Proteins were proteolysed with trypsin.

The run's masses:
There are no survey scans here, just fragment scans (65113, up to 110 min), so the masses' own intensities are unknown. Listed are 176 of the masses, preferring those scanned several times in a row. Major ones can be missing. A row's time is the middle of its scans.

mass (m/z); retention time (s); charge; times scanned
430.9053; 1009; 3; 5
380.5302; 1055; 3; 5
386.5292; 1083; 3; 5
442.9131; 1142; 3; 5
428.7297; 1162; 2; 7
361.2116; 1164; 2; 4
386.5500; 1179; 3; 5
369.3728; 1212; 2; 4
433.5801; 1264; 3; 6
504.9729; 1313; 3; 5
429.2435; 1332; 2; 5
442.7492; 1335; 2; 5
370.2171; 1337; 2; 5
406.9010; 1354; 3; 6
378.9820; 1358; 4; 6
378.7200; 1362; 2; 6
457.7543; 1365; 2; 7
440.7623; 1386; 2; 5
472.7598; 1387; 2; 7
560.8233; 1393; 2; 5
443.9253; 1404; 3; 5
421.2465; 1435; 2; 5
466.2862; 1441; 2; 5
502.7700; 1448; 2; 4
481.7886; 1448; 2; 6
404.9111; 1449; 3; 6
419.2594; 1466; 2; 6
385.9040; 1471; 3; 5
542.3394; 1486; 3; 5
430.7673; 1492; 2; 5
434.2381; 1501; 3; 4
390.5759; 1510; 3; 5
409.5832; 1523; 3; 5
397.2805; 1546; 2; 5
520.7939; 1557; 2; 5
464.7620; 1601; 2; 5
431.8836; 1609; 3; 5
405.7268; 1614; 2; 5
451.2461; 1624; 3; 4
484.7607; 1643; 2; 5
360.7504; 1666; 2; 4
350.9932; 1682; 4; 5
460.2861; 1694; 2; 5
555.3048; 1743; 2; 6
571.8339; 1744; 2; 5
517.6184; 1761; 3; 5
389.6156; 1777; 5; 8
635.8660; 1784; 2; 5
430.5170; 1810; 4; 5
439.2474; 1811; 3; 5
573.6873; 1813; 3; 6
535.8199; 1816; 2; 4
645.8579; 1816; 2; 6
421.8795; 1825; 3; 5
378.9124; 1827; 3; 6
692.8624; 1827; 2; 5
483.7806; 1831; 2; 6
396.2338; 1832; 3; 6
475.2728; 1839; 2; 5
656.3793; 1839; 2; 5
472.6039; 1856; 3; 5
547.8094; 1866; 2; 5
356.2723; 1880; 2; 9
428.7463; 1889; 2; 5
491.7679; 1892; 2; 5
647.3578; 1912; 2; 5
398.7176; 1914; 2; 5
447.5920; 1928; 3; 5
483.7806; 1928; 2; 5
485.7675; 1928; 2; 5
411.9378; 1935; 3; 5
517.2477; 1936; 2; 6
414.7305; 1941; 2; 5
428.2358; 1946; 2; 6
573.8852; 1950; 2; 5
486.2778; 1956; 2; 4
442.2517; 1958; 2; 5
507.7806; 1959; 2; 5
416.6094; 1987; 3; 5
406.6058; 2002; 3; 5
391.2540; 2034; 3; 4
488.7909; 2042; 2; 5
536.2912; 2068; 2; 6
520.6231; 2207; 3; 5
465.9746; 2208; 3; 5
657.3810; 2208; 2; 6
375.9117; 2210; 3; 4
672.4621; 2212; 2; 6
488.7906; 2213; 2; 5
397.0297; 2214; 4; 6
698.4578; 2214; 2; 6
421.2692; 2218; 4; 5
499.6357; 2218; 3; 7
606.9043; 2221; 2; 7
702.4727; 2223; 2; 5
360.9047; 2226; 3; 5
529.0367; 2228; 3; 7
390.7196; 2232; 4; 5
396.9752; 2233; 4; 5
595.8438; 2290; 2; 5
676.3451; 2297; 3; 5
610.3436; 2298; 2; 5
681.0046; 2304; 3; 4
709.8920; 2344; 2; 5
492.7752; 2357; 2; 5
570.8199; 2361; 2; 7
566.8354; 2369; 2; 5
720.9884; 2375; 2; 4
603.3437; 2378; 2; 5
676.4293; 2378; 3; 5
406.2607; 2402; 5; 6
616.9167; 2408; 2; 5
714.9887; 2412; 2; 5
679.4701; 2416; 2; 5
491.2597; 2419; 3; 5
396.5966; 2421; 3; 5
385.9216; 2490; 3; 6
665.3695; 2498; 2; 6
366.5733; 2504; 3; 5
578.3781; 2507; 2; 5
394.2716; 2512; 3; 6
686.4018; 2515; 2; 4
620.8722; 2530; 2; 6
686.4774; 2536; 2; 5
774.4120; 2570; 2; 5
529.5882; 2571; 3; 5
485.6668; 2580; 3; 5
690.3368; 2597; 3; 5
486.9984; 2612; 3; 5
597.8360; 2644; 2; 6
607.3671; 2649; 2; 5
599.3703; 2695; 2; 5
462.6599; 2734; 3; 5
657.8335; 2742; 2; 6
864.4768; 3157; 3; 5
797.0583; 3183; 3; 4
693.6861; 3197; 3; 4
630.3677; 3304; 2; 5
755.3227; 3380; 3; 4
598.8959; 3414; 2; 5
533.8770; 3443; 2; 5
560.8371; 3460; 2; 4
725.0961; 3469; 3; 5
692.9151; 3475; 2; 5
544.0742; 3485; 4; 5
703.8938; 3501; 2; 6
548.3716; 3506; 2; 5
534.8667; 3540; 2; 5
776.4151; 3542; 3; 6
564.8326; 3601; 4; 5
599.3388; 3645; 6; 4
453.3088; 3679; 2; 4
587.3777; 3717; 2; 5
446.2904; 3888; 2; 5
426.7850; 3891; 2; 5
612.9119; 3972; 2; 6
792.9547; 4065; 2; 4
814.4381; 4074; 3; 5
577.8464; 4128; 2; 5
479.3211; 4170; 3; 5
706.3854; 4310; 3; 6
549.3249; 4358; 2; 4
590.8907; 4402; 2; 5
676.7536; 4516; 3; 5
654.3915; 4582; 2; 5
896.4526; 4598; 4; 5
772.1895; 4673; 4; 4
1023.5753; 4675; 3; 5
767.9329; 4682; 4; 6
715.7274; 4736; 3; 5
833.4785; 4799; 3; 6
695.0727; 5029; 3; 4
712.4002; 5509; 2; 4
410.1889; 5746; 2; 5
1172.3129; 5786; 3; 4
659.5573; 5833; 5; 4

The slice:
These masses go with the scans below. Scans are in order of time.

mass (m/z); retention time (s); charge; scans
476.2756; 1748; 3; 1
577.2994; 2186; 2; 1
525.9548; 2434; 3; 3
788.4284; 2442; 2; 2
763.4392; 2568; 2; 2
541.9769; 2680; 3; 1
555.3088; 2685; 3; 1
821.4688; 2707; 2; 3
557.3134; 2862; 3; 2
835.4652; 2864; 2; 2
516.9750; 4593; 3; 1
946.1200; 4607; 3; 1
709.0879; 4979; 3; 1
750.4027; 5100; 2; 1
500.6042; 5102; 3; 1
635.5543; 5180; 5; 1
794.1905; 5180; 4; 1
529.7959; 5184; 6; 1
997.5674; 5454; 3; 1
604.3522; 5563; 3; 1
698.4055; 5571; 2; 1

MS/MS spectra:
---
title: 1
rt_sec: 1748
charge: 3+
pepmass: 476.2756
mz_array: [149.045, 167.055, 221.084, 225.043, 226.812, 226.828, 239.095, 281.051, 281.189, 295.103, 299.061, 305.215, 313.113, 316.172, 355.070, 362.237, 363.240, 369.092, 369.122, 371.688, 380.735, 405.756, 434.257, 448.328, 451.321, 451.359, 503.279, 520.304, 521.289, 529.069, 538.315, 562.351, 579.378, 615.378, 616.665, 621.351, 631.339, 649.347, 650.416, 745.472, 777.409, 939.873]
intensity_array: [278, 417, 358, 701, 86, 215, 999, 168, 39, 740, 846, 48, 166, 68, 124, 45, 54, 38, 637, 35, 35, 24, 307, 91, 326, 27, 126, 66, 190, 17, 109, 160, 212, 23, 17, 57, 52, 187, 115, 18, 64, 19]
Explained peaks: 451.321 y(1) +K[TMTpro], 579.378 y(2) +Q, 650.416 y(3) +A, 434.257 b(1) +[TMTpro]-E, 521.289 b(2) +S, 649.347 b(3) +Q, 777.409 b(4) +Q, 562.351 y(2)-17, 503.279 b(2)-18, 631.339 b(3)-18, 621.351 a(3), 305.215 tag ion
Ranked matches:
* [TMTpro]-ESQQAQK[TMTpro] [high]

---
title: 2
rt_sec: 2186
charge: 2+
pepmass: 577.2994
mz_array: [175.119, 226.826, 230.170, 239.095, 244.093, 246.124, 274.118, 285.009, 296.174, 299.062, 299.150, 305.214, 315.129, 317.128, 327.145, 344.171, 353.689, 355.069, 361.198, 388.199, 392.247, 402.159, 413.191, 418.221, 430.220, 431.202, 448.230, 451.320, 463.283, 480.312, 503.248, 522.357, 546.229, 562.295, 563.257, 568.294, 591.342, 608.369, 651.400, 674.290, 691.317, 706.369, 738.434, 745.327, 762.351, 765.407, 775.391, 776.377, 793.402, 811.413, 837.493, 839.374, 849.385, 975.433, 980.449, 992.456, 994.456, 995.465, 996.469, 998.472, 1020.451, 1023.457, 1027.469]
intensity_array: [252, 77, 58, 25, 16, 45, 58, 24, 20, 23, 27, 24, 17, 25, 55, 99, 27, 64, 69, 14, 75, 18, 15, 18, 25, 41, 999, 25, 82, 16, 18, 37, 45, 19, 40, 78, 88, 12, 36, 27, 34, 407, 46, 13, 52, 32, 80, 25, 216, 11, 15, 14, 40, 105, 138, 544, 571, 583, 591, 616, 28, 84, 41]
Explained peaks: 175.119 y(1) +R, 361.198 y(2) +W, 448.230 y(3) +S, 563.257 y(4) +D, 691.317 y(5) +Q, 762.351 y(6) +A, 392.247 b(1) +[TMTpro]-S, 463.283 b(2) +A, 591.342 b(3) +Q, 706.369 b(4) +D, 793.402 b(5) +S, 344.171 y(2)-17, 430.220 y(3)-18, 431.202 y(3)-17, 546.229 y(4)-17, 674.290 y(5)-17, 745.327 y(6)-17, 775.391 b(5)-18, 776.377 b(5)-17, 765.407 a(5), 568.294 p-18^2+, 315.129 int. AQD, 402.159 int. AQDS, 305.214 tag ion
Ranked matches:
* [TMTpro]-SAQDSWR [high]

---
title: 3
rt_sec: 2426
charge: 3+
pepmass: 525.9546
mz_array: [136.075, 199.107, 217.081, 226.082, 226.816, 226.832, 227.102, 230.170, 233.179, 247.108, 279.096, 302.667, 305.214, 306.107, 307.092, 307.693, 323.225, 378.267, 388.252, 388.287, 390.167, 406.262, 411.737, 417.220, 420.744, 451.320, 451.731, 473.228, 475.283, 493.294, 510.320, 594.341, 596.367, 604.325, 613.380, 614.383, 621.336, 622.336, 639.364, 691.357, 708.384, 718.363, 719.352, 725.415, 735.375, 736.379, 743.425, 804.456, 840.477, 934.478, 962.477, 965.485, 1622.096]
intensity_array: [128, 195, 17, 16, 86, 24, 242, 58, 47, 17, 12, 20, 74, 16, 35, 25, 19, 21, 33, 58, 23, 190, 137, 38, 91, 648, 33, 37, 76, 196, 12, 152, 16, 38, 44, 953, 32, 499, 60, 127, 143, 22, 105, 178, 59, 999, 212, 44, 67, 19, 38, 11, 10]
Explained peaks: 451.320 y(1) +K[TMTpro], 614.383 y(2) +Y, 307.693 y(2)^2+, 743.425 y(3) +E, 840.477 y(4) +P, 420.744 y(4)^2+, 406.262 b(1) +[TMTpro]-T, 493.294 b(2) +S, 622.336 b(3) +E, 736.379 b(4) +N, 962.477 b(6) +PE, 725.415 y(3)-18, 411.737 y(4)-18^2+, 475.283 b(2)-18, 604.325 b(3)-18, 718.363 b(4)-18, 719.352 b(4)-17, 378.267 a(1), 594.341 a(3), 708.384 a(4), 934.478 a(6), 199.107 int. PE-28, 217.081 int. SE, 227.102 int. PE, 390.167 int. PEY, 136.075 Y immonium, 305.214 tag ion
Ranked matches:
* [TMTpro]-TSENPEYK[TMTpro] [high]

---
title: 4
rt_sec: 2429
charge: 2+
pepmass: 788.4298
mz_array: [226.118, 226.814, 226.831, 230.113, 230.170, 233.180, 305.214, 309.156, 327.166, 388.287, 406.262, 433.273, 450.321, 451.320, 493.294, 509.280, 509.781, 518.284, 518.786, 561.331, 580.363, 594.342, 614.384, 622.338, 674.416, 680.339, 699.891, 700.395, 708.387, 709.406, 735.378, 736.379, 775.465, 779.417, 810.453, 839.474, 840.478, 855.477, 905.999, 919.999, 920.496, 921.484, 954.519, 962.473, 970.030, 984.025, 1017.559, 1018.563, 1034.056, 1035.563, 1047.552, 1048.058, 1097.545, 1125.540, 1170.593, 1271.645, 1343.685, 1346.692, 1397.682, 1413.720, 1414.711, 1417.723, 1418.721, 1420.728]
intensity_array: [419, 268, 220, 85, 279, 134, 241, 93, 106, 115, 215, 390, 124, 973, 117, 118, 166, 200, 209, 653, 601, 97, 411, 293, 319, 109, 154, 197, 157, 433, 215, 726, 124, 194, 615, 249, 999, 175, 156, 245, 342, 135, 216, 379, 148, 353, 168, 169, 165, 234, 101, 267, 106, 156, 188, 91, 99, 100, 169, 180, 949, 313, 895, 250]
The same neutral mass as scan 3, at another charge and at about the same time. Shared peaks include that scan's b(1), b(2), b(3), b(4), b(6), y(1), y(2) and y(4).
Explained peaks: 451.320 y(1) +K[TMTpro], 614.384 y(2) +Y, 840.478 y(4) +PE, 954.519 y(5) +N, 1170.593 y(7) +SE, 406.262 b(1) +[TMTpro]-T, 493.294 b(2) +S, 622.338 b(3) +E, 736.379 b(4) +N, 962.473 b(6) +PE, 1125.540 b(7) +Y, 594.342 a(3), 708.387 a(4), 1097.545 a(7), 779.417 p-18^2+, 305.214 tag ion
Ranked matches:
* [TMTpro]-TSENPEYK[TMTpro] [high]

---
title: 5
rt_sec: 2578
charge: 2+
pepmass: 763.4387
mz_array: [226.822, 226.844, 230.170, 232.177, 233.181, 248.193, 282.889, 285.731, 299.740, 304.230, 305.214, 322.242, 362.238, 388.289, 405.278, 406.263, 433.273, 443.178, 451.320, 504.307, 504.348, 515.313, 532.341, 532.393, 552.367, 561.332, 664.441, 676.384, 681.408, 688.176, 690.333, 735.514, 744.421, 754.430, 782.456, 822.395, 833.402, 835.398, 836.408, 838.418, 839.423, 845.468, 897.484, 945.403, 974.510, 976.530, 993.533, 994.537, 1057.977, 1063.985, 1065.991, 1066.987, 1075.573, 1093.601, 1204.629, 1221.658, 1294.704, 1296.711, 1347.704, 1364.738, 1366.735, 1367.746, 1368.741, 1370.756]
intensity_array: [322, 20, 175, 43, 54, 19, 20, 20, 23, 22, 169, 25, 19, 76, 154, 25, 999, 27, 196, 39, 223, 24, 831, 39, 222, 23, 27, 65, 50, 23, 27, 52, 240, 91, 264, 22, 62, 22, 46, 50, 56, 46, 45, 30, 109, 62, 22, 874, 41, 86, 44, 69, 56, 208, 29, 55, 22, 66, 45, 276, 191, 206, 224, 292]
Explained peaks: 451.320 y(1) +K[TMTpro], 552.367 y(2) +T, 681.408 y(3) +E, 782.456 y(4) +T, 897.484 y(5) +D, 994.537 y(6) +P, 1093.601 y(7) +V, 433.273 b(1) +[TMTpro]-Q, 532.341 b(2) +V, 744.421 b(4) +PD, 845.468 b(5) +T, 974.510 b(6) +E, 976.530 y(6)-18, 515.313 b(2)-17, 405.278 a(1), 504.348 a(2), 754.430 p-18^2+, 443.178 int. PDTE, 305.214 tag ion
Ranked matches:
* [TMTpro]-QVPDTETK[TMTpro] [high]

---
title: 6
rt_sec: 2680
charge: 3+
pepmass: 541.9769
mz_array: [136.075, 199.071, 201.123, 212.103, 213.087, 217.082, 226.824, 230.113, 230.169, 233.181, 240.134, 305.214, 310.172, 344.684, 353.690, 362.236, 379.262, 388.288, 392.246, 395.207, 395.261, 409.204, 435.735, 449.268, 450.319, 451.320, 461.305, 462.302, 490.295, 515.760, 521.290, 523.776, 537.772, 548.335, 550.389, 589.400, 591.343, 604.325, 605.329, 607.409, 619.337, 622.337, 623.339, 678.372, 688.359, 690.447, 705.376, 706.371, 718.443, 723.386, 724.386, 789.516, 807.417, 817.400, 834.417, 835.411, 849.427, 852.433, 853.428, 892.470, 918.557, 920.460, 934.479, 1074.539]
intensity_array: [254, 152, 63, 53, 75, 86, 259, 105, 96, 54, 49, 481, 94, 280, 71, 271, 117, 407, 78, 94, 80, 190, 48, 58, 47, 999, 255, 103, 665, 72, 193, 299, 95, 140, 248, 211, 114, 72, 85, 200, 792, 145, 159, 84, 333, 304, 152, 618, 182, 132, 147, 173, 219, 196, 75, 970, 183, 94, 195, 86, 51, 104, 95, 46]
Explained peaks: 451.320 y(1) +K[TMTpro], 550.389 y(2) +V, 607.409 y(3) +G, 690.447 y(4) +T[Dehydrated], 789.516 y(5) +V, 395.261 y(5)^2+, 918.557 y(6) +E, 362.236 b(1) +[TMTpro]-G, 490.295 b(2) +Q, 619.337 b(3) +E, 706.371 b(4) +S, 835.411 b(5) +E, 934.479 b(6) +V, 1074.539 b(8) +T[Dehydrated]G, 589.400 y(3)-18, 623.339 y(9)-17^2+, 688.359 b(4)-18, 817.400 b(5)-18, 462.302 a(2), 591.343 a(3), 678.372 a(4), 807.417 a(5), 199.071 int. ES-18, 217.082 int. ES, 240.134 int. VT[Dehydrated]G, 305.214 tag ion
Ranked matches:
* [TMTpro]-GQESEVT[Dehydrated]GVK[TMTpro] [fairly high]

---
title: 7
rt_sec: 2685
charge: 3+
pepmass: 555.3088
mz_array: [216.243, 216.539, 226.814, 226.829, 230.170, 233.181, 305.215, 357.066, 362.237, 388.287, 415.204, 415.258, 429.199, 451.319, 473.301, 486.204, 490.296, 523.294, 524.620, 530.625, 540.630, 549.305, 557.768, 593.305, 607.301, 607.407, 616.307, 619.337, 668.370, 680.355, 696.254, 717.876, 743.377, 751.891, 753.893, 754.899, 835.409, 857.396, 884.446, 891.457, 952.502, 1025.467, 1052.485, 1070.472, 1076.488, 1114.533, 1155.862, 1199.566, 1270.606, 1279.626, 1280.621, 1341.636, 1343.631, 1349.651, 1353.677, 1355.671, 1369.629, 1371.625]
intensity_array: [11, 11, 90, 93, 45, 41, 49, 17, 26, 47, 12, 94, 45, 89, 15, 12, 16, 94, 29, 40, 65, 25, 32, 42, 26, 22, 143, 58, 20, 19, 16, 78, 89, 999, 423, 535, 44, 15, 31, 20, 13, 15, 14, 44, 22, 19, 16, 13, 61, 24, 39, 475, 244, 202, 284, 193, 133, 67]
Explained peaks: 451.319 y(1) +K[TMTpro], 607.407 y(3) +GV, 523.294 y(7)^2+, 362.237 b(1) +[TMTpro]-G, 490.296 b(2) +Q, 619.337 b(3) +E, 857.396 b(5) +SE[Cation:Na], 1114.533 b(8) +VTG, 549.305 p-18^3+, 305.215 tag ion
Ranked matches:
* [TMTpro]-GQESEVTGVK[TMTpro] + a sodium ion in place of a proton (+21.982 Da) (site open) [low]

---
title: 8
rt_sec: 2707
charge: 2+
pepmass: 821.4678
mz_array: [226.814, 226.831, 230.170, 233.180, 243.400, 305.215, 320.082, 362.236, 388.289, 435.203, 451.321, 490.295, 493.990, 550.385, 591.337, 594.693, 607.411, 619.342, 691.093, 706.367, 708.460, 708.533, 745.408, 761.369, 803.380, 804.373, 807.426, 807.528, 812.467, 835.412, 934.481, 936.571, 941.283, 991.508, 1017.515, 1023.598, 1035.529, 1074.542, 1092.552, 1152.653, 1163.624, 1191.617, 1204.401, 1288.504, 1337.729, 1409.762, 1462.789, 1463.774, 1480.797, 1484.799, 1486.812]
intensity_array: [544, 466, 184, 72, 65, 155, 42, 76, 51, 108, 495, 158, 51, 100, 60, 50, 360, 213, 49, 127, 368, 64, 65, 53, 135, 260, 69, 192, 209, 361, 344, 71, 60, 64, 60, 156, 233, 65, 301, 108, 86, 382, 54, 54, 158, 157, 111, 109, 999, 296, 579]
Compared with scan 6, this peptide measures about 18.01 Da heavier. Recurring here: that scan's b(2), b(3), b(4), b(5), b(6), y(1), y(2) and y(3). Shifted by that mass: scan 6's b(8) to 1092.552, y(4) to 708.460, y(5) to 807.528, y(6) to 936.571.
Explained peaks: 451.321 y(1) +K[TMTpro], 550.385 y(2) +V, 607.411 y(3) +G, 708.460 y(4) +T, 807.528 y(5) +V, 936.571 y(6) +E, 1023.598 y(7) +S, 1152.653 y(8) +E, 362.236 b(1) +[TMTpro]-G, 490.295 b(2) +Q, 619.342 b(3) +E, 706.367 b(4) +S, 835.412 b(5) +E, 934.481 b(6) +V, 1035.529 b(7) +T, 1092.552 b(8) +G, 1191.617 b(9) +V, 1017.515 b(7)-18, 1074.542 b(8)-18, 591.337 a(3), 1163.624 a(9), 812.467 p-18^2+, 305.215 tag ion
Ranked matches:
* [TMTpro]-GQESEVTGVK[TMTpro] [high]

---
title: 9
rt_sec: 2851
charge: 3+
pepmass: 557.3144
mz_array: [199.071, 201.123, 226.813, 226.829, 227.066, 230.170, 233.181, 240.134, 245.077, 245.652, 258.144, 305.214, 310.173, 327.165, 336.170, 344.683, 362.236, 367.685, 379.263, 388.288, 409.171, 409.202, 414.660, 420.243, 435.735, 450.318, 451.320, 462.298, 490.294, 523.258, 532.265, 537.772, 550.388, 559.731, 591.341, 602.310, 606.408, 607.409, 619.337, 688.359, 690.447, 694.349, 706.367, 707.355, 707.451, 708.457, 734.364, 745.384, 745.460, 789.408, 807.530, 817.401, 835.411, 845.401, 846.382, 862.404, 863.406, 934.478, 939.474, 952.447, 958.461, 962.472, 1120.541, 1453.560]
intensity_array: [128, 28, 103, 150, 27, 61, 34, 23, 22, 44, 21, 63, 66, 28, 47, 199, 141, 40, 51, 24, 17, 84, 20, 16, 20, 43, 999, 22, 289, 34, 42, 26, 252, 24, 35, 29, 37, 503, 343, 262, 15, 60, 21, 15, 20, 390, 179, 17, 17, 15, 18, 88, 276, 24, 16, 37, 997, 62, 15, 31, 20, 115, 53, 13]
Relative to scan 8, this peptide measures about 28.00 Da heavier. Recurring here: that scan's b(1), b(2), b(3), y(1), y(2), y(3), y(4) and y(5). Shifted by that mass: that scan's b(4) to 734.364, b(5) to 863.406, b(6) to 962.472, b(8) to 1120.541.
Explained peaks: 451.320 y(1) +K[TMTpro], 550.388 y(2) +V, 607.409 y(3) +G, 708.457 y(4) +T, 807.530 y(5) +V, 362.236 b(1) +[TMTpro]-G, 490.294 b(2) +Q, 619.337 b(3) +E, 734.364 b(4) +S[Formyl], 863.406 b(5) +E, 962.472 b(6) +V, 1120.541 b(8) +TG, 690.447 y(4)-18, 602.310 b(3)-17, 845.401 b(5)-18, 846.382 b(5)-17, 462.298 a(2), 591.341 a(3), 706.367 a(4), 835.411 a(5), 934.478 a(6), 201.123 int. VT, 227.066 int. ES[Formyl]-18, 240.134 int. VTG-18, 245.077 int. ES[Formyl], 258.144 int. VTG, 305.214 tag ion
Ranked matches:
* [TMTpro]-GQES[Formyl]EVTGVK[TMTpro] [fairly high]

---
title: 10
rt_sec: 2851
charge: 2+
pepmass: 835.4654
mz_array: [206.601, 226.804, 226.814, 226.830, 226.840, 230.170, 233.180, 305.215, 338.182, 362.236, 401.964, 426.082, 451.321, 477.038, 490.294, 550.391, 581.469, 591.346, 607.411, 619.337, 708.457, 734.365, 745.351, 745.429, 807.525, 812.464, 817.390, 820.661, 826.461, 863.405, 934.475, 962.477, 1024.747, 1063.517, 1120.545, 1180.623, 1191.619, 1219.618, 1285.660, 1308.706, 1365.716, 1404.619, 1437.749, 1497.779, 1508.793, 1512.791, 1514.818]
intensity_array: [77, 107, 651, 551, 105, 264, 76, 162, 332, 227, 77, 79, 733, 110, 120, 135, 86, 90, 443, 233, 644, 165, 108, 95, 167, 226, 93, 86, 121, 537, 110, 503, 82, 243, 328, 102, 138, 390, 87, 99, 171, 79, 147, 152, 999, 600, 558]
The same neutral mass as scan 9, at another charge and at about the same time. Recurring here: scan 9's b(5), b(6), b(8), y(1), y(2), y(3), y(4) and y(5).
Explained peaks: 451.321 y(1) +K[TMTpro], 550.391 y(2) +V, 607.411 y(3) +G, 708.457 y(4) +T, 807.525 y(5) +V, 1308.706 y(9), 362.236 b(1) +[TMTpro]-G, 490.294 b(2) +Q, 619.337 b(3) +E, 734.365 b(4) +S[Formyl], 863.405 b(5) +E, 962.477 b(6) +V, 1063.517 b(7) +T, 1120.545 b(8) +G, 1219.618 b(9) +V, 591.346 a(3), 934.475 a(6), 1191.619 a(9), 826.461 p-18^2+, 305.215 tag ion
Ranked matches:
* [TMTpro]-GQES[Formyl]EVTGVK[TMTpro] [fairly high]

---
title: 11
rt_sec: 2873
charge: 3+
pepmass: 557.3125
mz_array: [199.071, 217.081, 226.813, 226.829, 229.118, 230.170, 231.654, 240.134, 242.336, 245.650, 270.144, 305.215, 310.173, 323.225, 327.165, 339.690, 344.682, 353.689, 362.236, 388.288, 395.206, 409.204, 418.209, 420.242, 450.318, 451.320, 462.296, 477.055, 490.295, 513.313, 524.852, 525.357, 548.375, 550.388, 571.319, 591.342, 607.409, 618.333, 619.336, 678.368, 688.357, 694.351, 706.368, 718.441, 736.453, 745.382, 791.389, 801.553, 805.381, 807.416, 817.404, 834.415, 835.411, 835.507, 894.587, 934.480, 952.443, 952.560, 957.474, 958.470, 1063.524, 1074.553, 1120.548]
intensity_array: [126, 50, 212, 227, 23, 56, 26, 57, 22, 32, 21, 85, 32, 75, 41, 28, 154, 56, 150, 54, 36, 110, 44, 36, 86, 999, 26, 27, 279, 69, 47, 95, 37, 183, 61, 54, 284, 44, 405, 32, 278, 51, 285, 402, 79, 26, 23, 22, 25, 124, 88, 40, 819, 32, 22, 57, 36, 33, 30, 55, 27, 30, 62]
The same neutral mass as scan 10, at another charge and at about the same time. A modification may sit on another residue here, which would move the fragments between the two sites. The peaks in common include that scan's b(1), b(2), b(3), b(7), b(8), y(1), y(2) and y(3).
Explained peaks: 451.320 y(1) +K[TMTpro], 550.388 y(2) +V, 607.409 y(3) +G, 736.453 y(4) +T[Formyl], 362.236 b(1) +[TMTpro]-G, 490.295 b(2) +Q, 619.336 b(3) +E, 706.368 b(4) +S, 835.411 b(5) +E, 934.480 b(6) +V, 1063.524 b(7) +T[Formyl], 1120.548 b(8) +G, 718.441 y(4)-18, 688.357 b(4)-18, 817.404 b(5)-18, 462.296 a(2), 591.342 a(3), 807.416 a(5), 199.071 int. ES-18, 217.081 int. ES, 229.118 int. EV, 305.215 tag ion
Ranked matches:
* [TMTpro]-GQESEVT[Formyl]GVK[TMTpro] [fairly high]

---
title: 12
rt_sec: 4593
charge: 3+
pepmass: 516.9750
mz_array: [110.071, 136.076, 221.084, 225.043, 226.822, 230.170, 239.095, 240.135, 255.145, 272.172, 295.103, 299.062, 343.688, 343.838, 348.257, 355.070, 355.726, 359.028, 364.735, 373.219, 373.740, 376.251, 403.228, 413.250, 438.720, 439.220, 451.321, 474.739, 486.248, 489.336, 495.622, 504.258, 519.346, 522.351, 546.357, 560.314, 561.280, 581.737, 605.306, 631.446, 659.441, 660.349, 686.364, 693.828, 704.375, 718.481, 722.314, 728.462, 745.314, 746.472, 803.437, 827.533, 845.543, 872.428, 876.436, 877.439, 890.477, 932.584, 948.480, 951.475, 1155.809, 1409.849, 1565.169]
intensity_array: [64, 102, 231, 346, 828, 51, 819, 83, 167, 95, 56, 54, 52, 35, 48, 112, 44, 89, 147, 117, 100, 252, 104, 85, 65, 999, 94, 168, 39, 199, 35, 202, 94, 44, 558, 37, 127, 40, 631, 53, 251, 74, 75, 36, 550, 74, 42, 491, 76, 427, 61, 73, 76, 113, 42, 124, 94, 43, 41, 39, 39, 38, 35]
Explained peaks: 272.172 y(2) +PR, 373.219 y(3) +T, 504.258 y(4) +M, 605.306 y(5) +T, 704.375 y(6) +V, 803.437 y(7) +V, 890.477 y(8) +S, 376.251 b(1) +[TMTpro]-A, 489.336 b(2) +I, 546.357 b(3) +G, 659.441 b(4) +L, 746.472 b(5) +S, 845.543 b(6) +V, 255.145 y(2)-17, 486.248 y(4)-18, 686.364 y(6)-18, 343.688 y(6)-18^2+, 728.462 b(5)-18, 827.533 b(6)-18, 348.257 a(1), 631.446 a(4), 718.481 a(5)
Ranked matches:
* [TMTpro]-AIGLSVVTMTPR [high]

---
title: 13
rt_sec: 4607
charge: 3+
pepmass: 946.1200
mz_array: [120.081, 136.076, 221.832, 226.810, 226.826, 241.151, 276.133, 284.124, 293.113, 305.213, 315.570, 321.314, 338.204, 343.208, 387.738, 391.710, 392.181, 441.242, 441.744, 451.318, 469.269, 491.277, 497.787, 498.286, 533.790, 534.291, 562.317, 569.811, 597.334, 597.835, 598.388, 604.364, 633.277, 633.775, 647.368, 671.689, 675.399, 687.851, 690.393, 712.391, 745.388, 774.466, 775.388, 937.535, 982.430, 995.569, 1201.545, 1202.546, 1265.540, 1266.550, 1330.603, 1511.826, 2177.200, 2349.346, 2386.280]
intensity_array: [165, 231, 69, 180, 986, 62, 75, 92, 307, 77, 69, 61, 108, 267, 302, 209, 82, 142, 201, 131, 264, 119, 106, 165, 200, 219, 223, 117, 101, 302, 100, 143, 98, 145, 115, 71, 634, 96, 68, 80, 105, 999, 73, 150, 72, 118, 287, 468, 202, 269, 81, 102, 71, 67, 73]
Explained peaks: 343.208 y(3) +PAR, 982.430 y(8), 1265.540 y(11) +PGE, 633.277 y(11)^2+, 491.277 b(2) +[TMTpro]-DA, 604.364 b(3) +I, 675.399 b(4) +A, 774.466 b(5) +V, 937.535 b(6) +Y, 1201.545 y(11)-64, 284.124 int. PGE, 392.181 int. VYE, 120.081 F immonium, 136.076 Y immonium, 305.213 tag ion, 633.775 y(11)^2+ iso1, 1202.546 y(11)-64 iso1, 1266.550 y(11) iso1
Ranked matches:
* [TMTpro]-DAIAVYEAASFQPGEAEM[Oxidation]YEPAR with an M+1 precursor [fairly high]

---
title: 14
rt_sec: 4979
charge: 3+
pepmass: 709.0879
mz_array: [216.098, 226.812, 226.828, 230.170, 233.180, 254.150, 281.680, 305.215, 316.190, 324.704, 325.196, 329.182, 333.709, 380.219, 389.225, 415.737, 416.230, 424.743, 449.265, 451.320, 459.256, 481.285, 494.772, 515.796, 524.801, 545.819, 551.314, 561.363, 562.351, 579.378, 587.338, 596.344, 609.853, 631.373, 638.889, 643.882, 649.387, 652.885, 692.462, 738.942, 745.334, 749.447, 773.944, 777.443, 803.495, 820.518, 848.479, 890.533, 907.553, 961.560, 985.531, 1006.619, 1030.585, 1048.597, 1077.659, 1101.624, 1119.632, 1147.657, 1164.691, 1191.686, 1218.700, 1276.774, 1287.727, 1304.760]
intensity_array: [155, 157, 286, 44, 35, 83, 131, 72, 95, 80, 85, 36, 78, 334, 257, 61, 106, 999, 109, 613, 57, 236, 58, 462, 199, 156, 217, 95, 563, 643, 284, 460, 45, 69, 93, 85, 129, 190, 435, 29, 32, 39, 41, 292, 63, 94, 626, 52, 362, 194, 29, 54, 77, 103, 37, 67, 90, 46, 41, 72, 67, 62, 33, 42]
Explained peaks: 451.320 y(1) +K[TMTpro], 579.378 y(2) +Q, 692.462 y(3) +L, 820.518 y(4) +Q, 907.553 y(5) +S, 1006.619 y(6) +V, 1077.659 y(7) +A, 1164.691 y(8) +S, 738.942 y(11)^2+ +QAL, 449.265 b(2) +[TMTpro]-SG, 562.351 b(3) +I, 649.387 b(4) +S, 777.443 b(5) +Q, 848.479 b(6) +A, 961.560 b(7) +L, 1048.597 b(8) +S, 1119.632 b(9) +A, 1218.700 b(10) +V, 561.363 y(2)-18, 281.680 y(2)-17^2+, 803.495 y(4)-17, 890.533 y(5)-17, 1147.657 y(8)-17, 773.944 y(12)-17^2+, 631.373 b(4)-18, 1030.585 b(8)-18, 1101.624 b(9)-18, 1287.727 b(11)-18, 749.447 a(5), 216.098 int. SQ, 329.182 int. ISQ, 305.215 tag ion
Ranked matches:
* [TMTpro]-SGISQALSAVSQLQK[TMTpro] [high]

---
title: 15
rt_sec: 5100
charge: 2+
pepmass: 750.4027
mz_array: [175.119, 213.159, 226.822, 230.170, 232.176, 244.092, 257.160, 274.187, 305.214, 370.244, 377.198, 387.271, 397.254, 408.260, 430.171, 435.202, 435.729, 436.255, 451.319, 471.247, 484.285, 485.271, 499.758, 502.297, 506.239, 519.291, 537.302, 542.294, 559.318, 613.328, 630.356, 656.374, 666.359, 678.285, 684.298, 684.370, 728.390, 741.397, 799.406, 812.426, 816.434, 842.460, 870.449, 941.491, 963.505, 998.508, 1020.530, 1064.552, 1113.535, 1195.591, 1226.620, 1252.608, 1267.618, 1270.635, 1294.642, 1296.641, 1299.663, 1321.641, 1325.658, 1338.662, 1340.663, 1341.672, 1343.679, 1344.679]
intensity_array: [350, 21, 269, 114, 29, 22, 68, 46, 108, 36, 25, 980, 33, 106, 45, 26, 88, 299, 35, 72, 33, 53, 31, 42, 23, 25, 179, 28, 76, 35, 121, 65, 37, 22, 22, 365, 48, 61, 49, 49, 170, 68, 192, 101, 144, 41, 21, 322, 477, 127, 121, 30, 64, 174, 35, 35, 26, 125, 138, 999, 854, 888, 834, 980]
Explained peaks: 175.119 y(1) +R, 274.187 y(2) +V, 387.271 y(3) +L, 502.297 y(4) +D, 559.318 y(5) +G, 630.356 y(6) +A, 816.434 y(7) +W, 963.505 y(8) +F, 1064.552 y(9) +T, 436.255 b(1) +[TMTpro]-M, 537.302 b(2) +T, 684.370 b(3) +F, 870.449 b(4) +W, 941.491 b(5) +A, 998.508 b(6) +G, 1113.535 b(7) +D, 1226.620 b(8) +L, 257.160 y(2)-17, 370.244 y(3)-17, 484.285 y(4)-18, 485.271 y(4)-17, 542.294 y(5)-17, 613.328 y(6)-17, 799.406 y(7)-17, 519.291 b(2)-18, 666.359 b(3)-18, 408.260 a(1), 656.374 a(3), 842.460 a(4), 741.397 p-18^2+, 213.159 int. LV, 244.092 int. AGD, 430.171 int. WAGD, 435.202 int. TFW, 506.239 int. TFWA, 305.214 tag ion
Ranked matches:
* [TMTpro]-MTFWAGDLVR [high]

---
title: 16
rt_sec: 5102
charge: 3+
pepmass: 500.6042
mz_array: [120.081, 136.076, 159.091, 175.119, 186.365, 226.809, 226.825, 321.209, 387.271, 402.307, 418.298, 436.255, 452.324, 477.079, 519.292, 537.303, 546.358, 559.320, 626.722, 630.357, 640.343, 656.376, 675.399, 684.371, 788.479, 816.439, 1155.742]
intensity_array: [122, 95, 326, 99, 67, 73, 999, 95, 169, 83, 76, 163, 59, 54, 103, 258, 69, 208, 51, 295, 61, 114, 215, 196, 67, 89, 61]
Same neutral mass as scan 15, in a different charge state and at about the same time. Recurring here: scan 15's b(1), b(2), b(3), y(1), y(3), y(5), y(6) and y(7).
Explained peaks: 175.119 y(1) +R, 387.271 y(3) +LV, 559.320 y(5) +GD, 630.357 y(6) +A, 816.439 y(7) +W, 436.255 b(1) +[TMTpro]-M, 537.303 b(2) +T, 684.371 b(3) +F, 519.292 b(2)-18, 656.376 a(3), 120.081 F immonium, 159.091 W immonium
Ranked matches:
* [TMTpro]-MTFWAGDLVR [high]

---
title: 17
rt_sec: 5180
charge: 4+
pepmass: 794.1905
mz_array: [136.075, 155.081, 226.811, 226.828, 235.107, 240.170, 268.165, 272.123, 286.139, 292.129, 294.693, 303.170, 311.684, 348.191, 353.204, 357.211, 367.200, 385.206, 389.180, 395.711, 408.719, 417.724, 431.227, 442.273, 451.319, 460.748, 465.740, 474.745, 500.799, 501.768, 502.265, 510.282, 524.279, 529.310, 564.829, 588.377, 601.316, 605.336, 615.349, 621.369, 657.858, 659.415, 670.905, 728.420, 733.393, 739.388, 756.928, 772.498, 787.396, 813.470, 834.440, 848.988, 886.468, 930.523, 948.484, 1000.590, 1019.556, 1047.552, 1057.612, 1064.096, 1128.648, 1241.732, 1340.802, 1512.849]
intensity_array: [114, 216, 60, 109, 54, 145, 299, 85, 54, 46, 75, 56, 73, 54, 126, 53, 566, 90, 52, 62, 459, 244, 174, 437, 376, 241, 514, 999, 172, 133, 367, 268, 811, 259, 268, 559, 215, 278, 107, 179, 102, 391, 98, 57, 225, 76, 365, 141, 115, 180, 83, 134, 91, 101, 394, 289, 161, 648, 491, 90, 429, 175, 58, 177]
Explained peaks: 451.319 y(1) +K[TMTpro], 588.377 y(2) +H, 294.693 y(2)^2+, 659.415 y(3) +A, 772.498 y(4) +L, 1000.590 y(6) +PM, 500.799 y(6)^2+, 1057.612 y(7) +G, 529.310 y(7)^2+, 1128.648 y(8) +A, 564.829 y(8)^2+, 1241.732 y(9) +I, 621.369 y(9)^2+, 1340.802 y(10) +V, 670.905 y(10)^2+, 728.420 y(11)^2+ +D, 1512.849 y(12) +G, 756.928 y(12)^2+, 813.470 y(13)^2+ +I, 848.988 y(14)^2+ +A, 930.523 y(15)^2+ +Y, 1064.096 y(18)^2+ +PGI, 442.273 b(1) +[TMTpro]-H, 605.336 b(2) +Y, 303.170 b(2)^2+, 733.393 b(3) +Q, 367.200 b(3)^2+, 834.440 b(4) +T, 417.724 b(4)^2+, 948.484 b(5) +N, 474.745 b(5)^2+, 1047.552 b(6) +V, 524.279 b(6)^2+, 601.316 b(8)^2+ +PG, 657.858 b(9)^2+ +I, 739.388 b(10)^2+ +Y, 408.719 b(4)-18^2+, 465.740 b(5)-18^2+, 1019.556 a(6), 155.081 int. PG, 235.107 int. YA, 268.165 int. PGI, 272.123 int. GDV, 286.139 int. IGD, 292.129 int. YQ, 348.191 int. IYA, 385.206 int. IGDV, 431.227 int. PGIY, 502.265 int. PGIYA, 615.349 int. PGIYAI, 136.075 Y immonium
Ranked matches:
* [TMTpro]-HYQTNVPGIYAIGDVIAGPMLAHK[TMTpro] [high]

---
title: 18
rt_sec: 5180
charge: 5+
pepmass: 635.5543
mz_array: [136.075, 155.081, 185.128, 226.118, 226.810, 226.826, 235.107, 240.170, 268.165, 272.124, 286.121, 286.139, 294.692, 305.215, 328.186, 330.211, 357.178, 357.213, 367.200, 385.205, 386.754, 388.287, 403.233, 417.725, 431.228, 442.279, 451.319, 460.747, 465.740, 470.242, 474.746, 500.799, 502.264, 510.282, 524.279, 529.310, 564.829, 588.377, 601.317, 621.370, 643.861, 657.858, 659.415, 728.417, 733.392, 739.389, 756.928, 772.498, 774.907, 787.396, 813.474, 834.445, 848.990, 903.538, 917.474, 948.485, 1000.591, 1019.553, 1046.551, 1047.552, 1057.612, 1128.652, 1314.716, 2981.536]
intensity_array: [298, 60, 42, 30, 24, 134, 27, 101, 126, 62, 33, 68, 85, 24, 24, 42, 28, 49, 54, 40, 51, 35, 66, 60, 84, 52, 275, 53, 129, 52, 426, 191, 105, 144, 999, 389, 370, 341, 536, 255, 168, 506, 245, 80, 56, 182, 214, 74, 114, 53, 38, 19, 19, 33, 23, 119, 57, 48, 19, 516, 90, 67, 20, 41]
Same neutral mass as scan 17, at another charge and at about the same time. Shared peaks include that scan's y(7)^2+, y(8), y(8)^2+, y(9)^2+, y(11)^2+, y(12)^2+, y(13)^2+ and y(14)^2+.
Explained peaks: 451.319 y(1) +K[TMTpro], 588.377 y(2) +H, 294.692 y(2)^2+, 659.415 y(3) +A, 330.211 y(3)^2+, 772.498 y(4) +L, 386.754 y(4)^2+, 903.538 y(5) +M, 1000.591 y(6) +P, 500.799 y(6)^2+, 1057.612 y(7) +G, 529.310 y(7)^2+, 1128.652 y(8) +A, 564.829 y(8)^2+, 621.370 y(9)^2+ +I, 728.417 y(11)^2+ +DV, 756.928 y(12)^2+ +G, 813.474 y(13)^2+ +I, 848.990 y(14)^2+ +A, 733.392 b(3) +[TMTpro]-HYQ, 367.200 b(3)^2+, 834.445 b(4) +T, 417.725 b(4)^2+, 948.485 b(5) +N, 474.746 b(5)^2+, 1047.552 b(6) +V, 524.279 b(6)^2+, 601.317 b(8)^2+ +PG, 1314.716 b(9) +I, 657.858 b(9)^2+, 739.389 b(10)^2+ +Y, 774.907 b(11)^2+ +A, 917.474 b(14)^2+ +IGD, 465.740 b(5)-18^2+, 1019.553 a(6), 155.081 int. PG, 185.128 int. AI, 226.118 int. AGP, 235.107 int. YA, 268.165 int. PGI, 272.124 int. GDV, 286.121 int. GPM, 286.139 int. IGD, 328.186 int. DVI, 357.178 int. AIGD, 385.205 int. IGDV, 431.228 int. PGIY, 502.264 int. PGIYA, 136.075 Y immonium, 305.215 tag ion
Ranked matches:
* [TMTpro]-HYQTNVPGIYAIGDVIAGPMLAHK[TMTpro] [high]

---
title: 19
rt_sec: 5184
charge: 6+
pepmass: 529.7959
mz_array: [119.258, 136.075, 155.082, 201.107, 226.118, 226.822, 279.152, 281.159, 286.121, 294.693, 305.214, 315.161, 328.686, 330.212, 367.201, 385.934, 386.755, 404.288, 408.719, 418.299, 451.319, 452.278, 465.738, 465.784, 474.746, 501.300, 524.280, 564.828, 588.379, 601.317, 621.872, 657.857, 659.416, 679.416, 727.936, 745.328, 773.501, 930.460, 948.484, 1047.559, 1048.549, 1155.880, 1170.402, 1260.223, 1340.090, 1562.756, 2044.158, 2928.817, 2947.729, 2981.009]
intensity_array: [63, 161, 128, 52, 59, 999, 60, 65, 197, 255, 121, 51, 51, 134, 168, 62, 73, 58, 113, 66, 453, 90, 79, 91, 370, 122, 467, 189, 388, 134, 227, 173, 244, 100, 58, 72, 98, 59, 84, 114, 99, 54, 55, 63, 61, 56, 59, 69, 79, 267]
Same neutral mass as scan 17, in a different charge state and at about the same time. Recurring here: that scan's b(6)^2+, b(8)^2+, b(9)^2+, y(1), y(2), y(2)^2+, y(3) and y(8)^2+.
Explained peaks: 451.319 y(1) +K[TMTpro], 588.379 y(2) +H, 294.693 y(2)^2+, 659.416 y(3) +A, 330.212 y(3)^2+, 386.755 y(4)^2+ +L, 452.278 y(5)^2+ +M, 564.828 y(8)^2+ +AGP, 367.201 b(3)^2+ +[TMTpro]-HYQ, 948.484 b(5) +TN, 474.746 b(5)^2+, 1047.559 b(6) +V, 524.280 b(6)^2+, 601.317 b(8)^2+ +PG, 657.857 b(9)^2+ +I, 408.719 b(4)-18^2+, 465.738 b(5)-18^2+, 155.082 int. PG, 226.118 int. AGP, 286.121 int. GPM, 136.075 Y immonium, 305.214 tag ion
Ranked matches:
* [TMTpro]-HYQTNVPGIYAIGDVIAGPMLAHK[TMTpro] [fairly high]

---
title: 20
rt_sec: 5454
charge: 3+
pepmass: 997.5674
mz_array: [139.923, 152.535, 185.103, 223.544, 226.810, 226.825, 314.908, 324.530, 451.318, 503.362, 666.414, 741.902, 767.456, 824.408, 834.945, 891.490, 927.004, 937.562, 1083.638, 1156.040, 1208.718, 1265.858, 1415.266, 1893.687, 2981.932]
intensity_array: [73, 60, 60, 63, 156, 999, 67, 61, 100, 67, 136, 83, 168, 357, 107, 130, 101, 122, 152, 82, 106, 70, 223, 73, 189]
Explained peaks: 451.318 y(1) +K[TMTpro], 666.414 y(3) +SQ, 767.456 y(4) +T, 937.562 y(6) +GI, 1208.718 y(9) +ASL, 1083.638 y(14)^2+, 824.408 b(5), 741.902 b(8)^2+ +PEK[TMTpro], 834.945 b(9)^2+ +W, 891.490 b(10)^2+ +I, 927.004 b(11)^2+ +A
Ranked matches:
* [TMTpro]-AGEFDPEK[TMTpro]WIASLGITSQK[TMTpro] with an M+1 precursor [high]

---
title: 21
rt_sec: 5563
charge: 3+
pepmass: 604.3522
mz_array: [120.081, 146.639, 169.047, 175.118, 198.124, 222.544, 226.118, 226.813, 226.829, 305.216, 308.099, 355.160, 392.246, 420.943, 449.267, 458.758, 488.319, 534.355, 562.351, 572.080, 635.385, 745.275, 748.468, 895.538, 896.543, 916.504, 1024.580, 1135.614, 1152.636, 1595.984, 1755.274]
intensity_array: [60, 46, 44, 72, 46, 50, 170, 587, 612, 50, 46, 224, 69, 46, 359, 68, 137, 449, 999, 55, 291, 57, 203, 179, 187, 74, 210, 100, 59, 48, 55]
Explained peaks: 175.118 y(1) +R, 488.319 y(4) +SII, 635.385 y(5) +F, 748.468 y(6) +I, 895.538 y(7) +F, 1024.580 y(8) +E, 1152.636 y(9) +Q, 392.246 b(1) +[TMTpro]-S, 449.267 b(2) +G, 562.351 b(3) +I, 916.504 b(6) +PQE, 1135.614 y(9)-17, 534.355 a(3), 198.124 int. PQ-28, 226.118 int. PQ, 355.160 int. PQE, 120.081 F immonium, 305.216 tag ion, 896.543 y(7) iso1
Ranked matches:
* [TMTpro]-SGIPQEFIFSIIR [high]

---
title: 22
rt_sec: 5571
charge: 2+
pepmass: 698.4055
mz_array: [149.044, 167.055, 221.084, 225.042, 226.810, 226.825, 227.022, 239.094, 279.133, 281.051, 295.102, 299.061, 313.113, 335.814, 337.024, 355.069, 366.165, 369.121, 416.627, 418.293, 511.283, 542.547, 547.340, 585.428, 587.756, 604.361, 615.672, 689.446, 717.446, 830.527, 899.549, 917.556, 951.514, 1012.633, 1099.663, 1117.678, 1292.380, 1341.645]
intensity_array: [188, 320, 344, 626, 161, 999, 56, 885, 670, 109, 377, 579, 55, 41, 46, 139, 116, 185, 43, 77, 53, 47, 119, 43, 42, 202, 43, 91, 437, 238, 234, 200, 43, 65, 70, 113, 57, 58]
Explained peaks: 279.133 y(2) +PY, 366.165 y(3) +S, 418.293 b(1) +[TMTpro]-L, 547.340 b(2) +E, 604.361 b(3) +G, 717.446 b(4) +L, 830.527 b(5) +L, 917.556 b(6) +S, 1117.678 b(8) +LS, 899.549 b(6)-18, 1012.633 b(7)-18, 1099.663 b(8)-18, 689.446 a(4)
Ranked matches:
* [TMTpro]-LEGLLSLSPY [high]

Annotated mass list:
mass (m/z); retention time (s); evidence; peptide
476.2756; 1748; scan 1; [TMTpro]-ESQQAQK[TMTpro]
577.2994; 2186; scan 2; [TMTpro]-SAQDSWR
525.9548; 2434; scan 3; [TMTpro]-TSENPEYK[TMTpro]
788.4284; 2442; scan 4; [TMTpro]-TSENPEYK[TMTpro]
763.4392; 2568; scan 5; [TMTpro]-QVPDTETK[TMTpro]
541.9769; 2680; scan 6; [TMTpro]-GQESEVT[Dehydrated]GVK[TMTpro]
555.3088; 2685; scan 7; [TMTpro]-GQESEVTGVK[TMTpro], carrying a sodium ion in place of a proton (+21.982 Da) at an undetermined site (only a guess)
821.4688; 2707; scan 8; [TMTpro]-GQESEVTGVK[TMTpro]
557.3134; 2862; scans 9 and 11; [TMTpro]-GQESEVT[Formyl]GVK[TMTpro]
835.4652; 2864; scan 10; [TMTpro]-GQES[Formyl]EVTGVK[TMTpro]
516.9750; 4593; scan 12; [TMTpro]-AIGLSVVTMTPR
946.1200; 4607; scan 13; [TMTpro]-DAIAVYEAASFQPGEAEM[Oxidation]YEPAR with an M+1 precursor
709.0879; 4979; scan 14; [TMTpro]-SGISQALSAVSQLQK[TMTpro]
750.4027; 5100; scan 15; [TMTpro]-MTFWAGDLVR
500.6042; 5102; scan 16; [TMTpro]-MTFWAGDLVR
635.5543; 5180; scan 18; [TMTpro]-HYQTNVPGIYAIGDVIAGPMLAHK[TMTpro]
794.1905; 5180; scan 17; [TMTpro]-HYQTNVPGIYAIGDVIAGPMLAHK[TMTpro]
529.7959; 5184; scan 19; [TMTpro]-HYQTNVPGIYAIGDVIAGPMLAHK[TMTpro]
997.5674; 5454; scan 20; [TMTpro]-AGEFDPEK[TMTpro]WIASLGITSQK[TMTpro] with an M+1 precursor
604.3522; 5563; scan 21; [TMTpro]-SGIPQEFIFSIIR
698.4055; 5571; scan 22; [TMTpro]-LEGLLSLSPY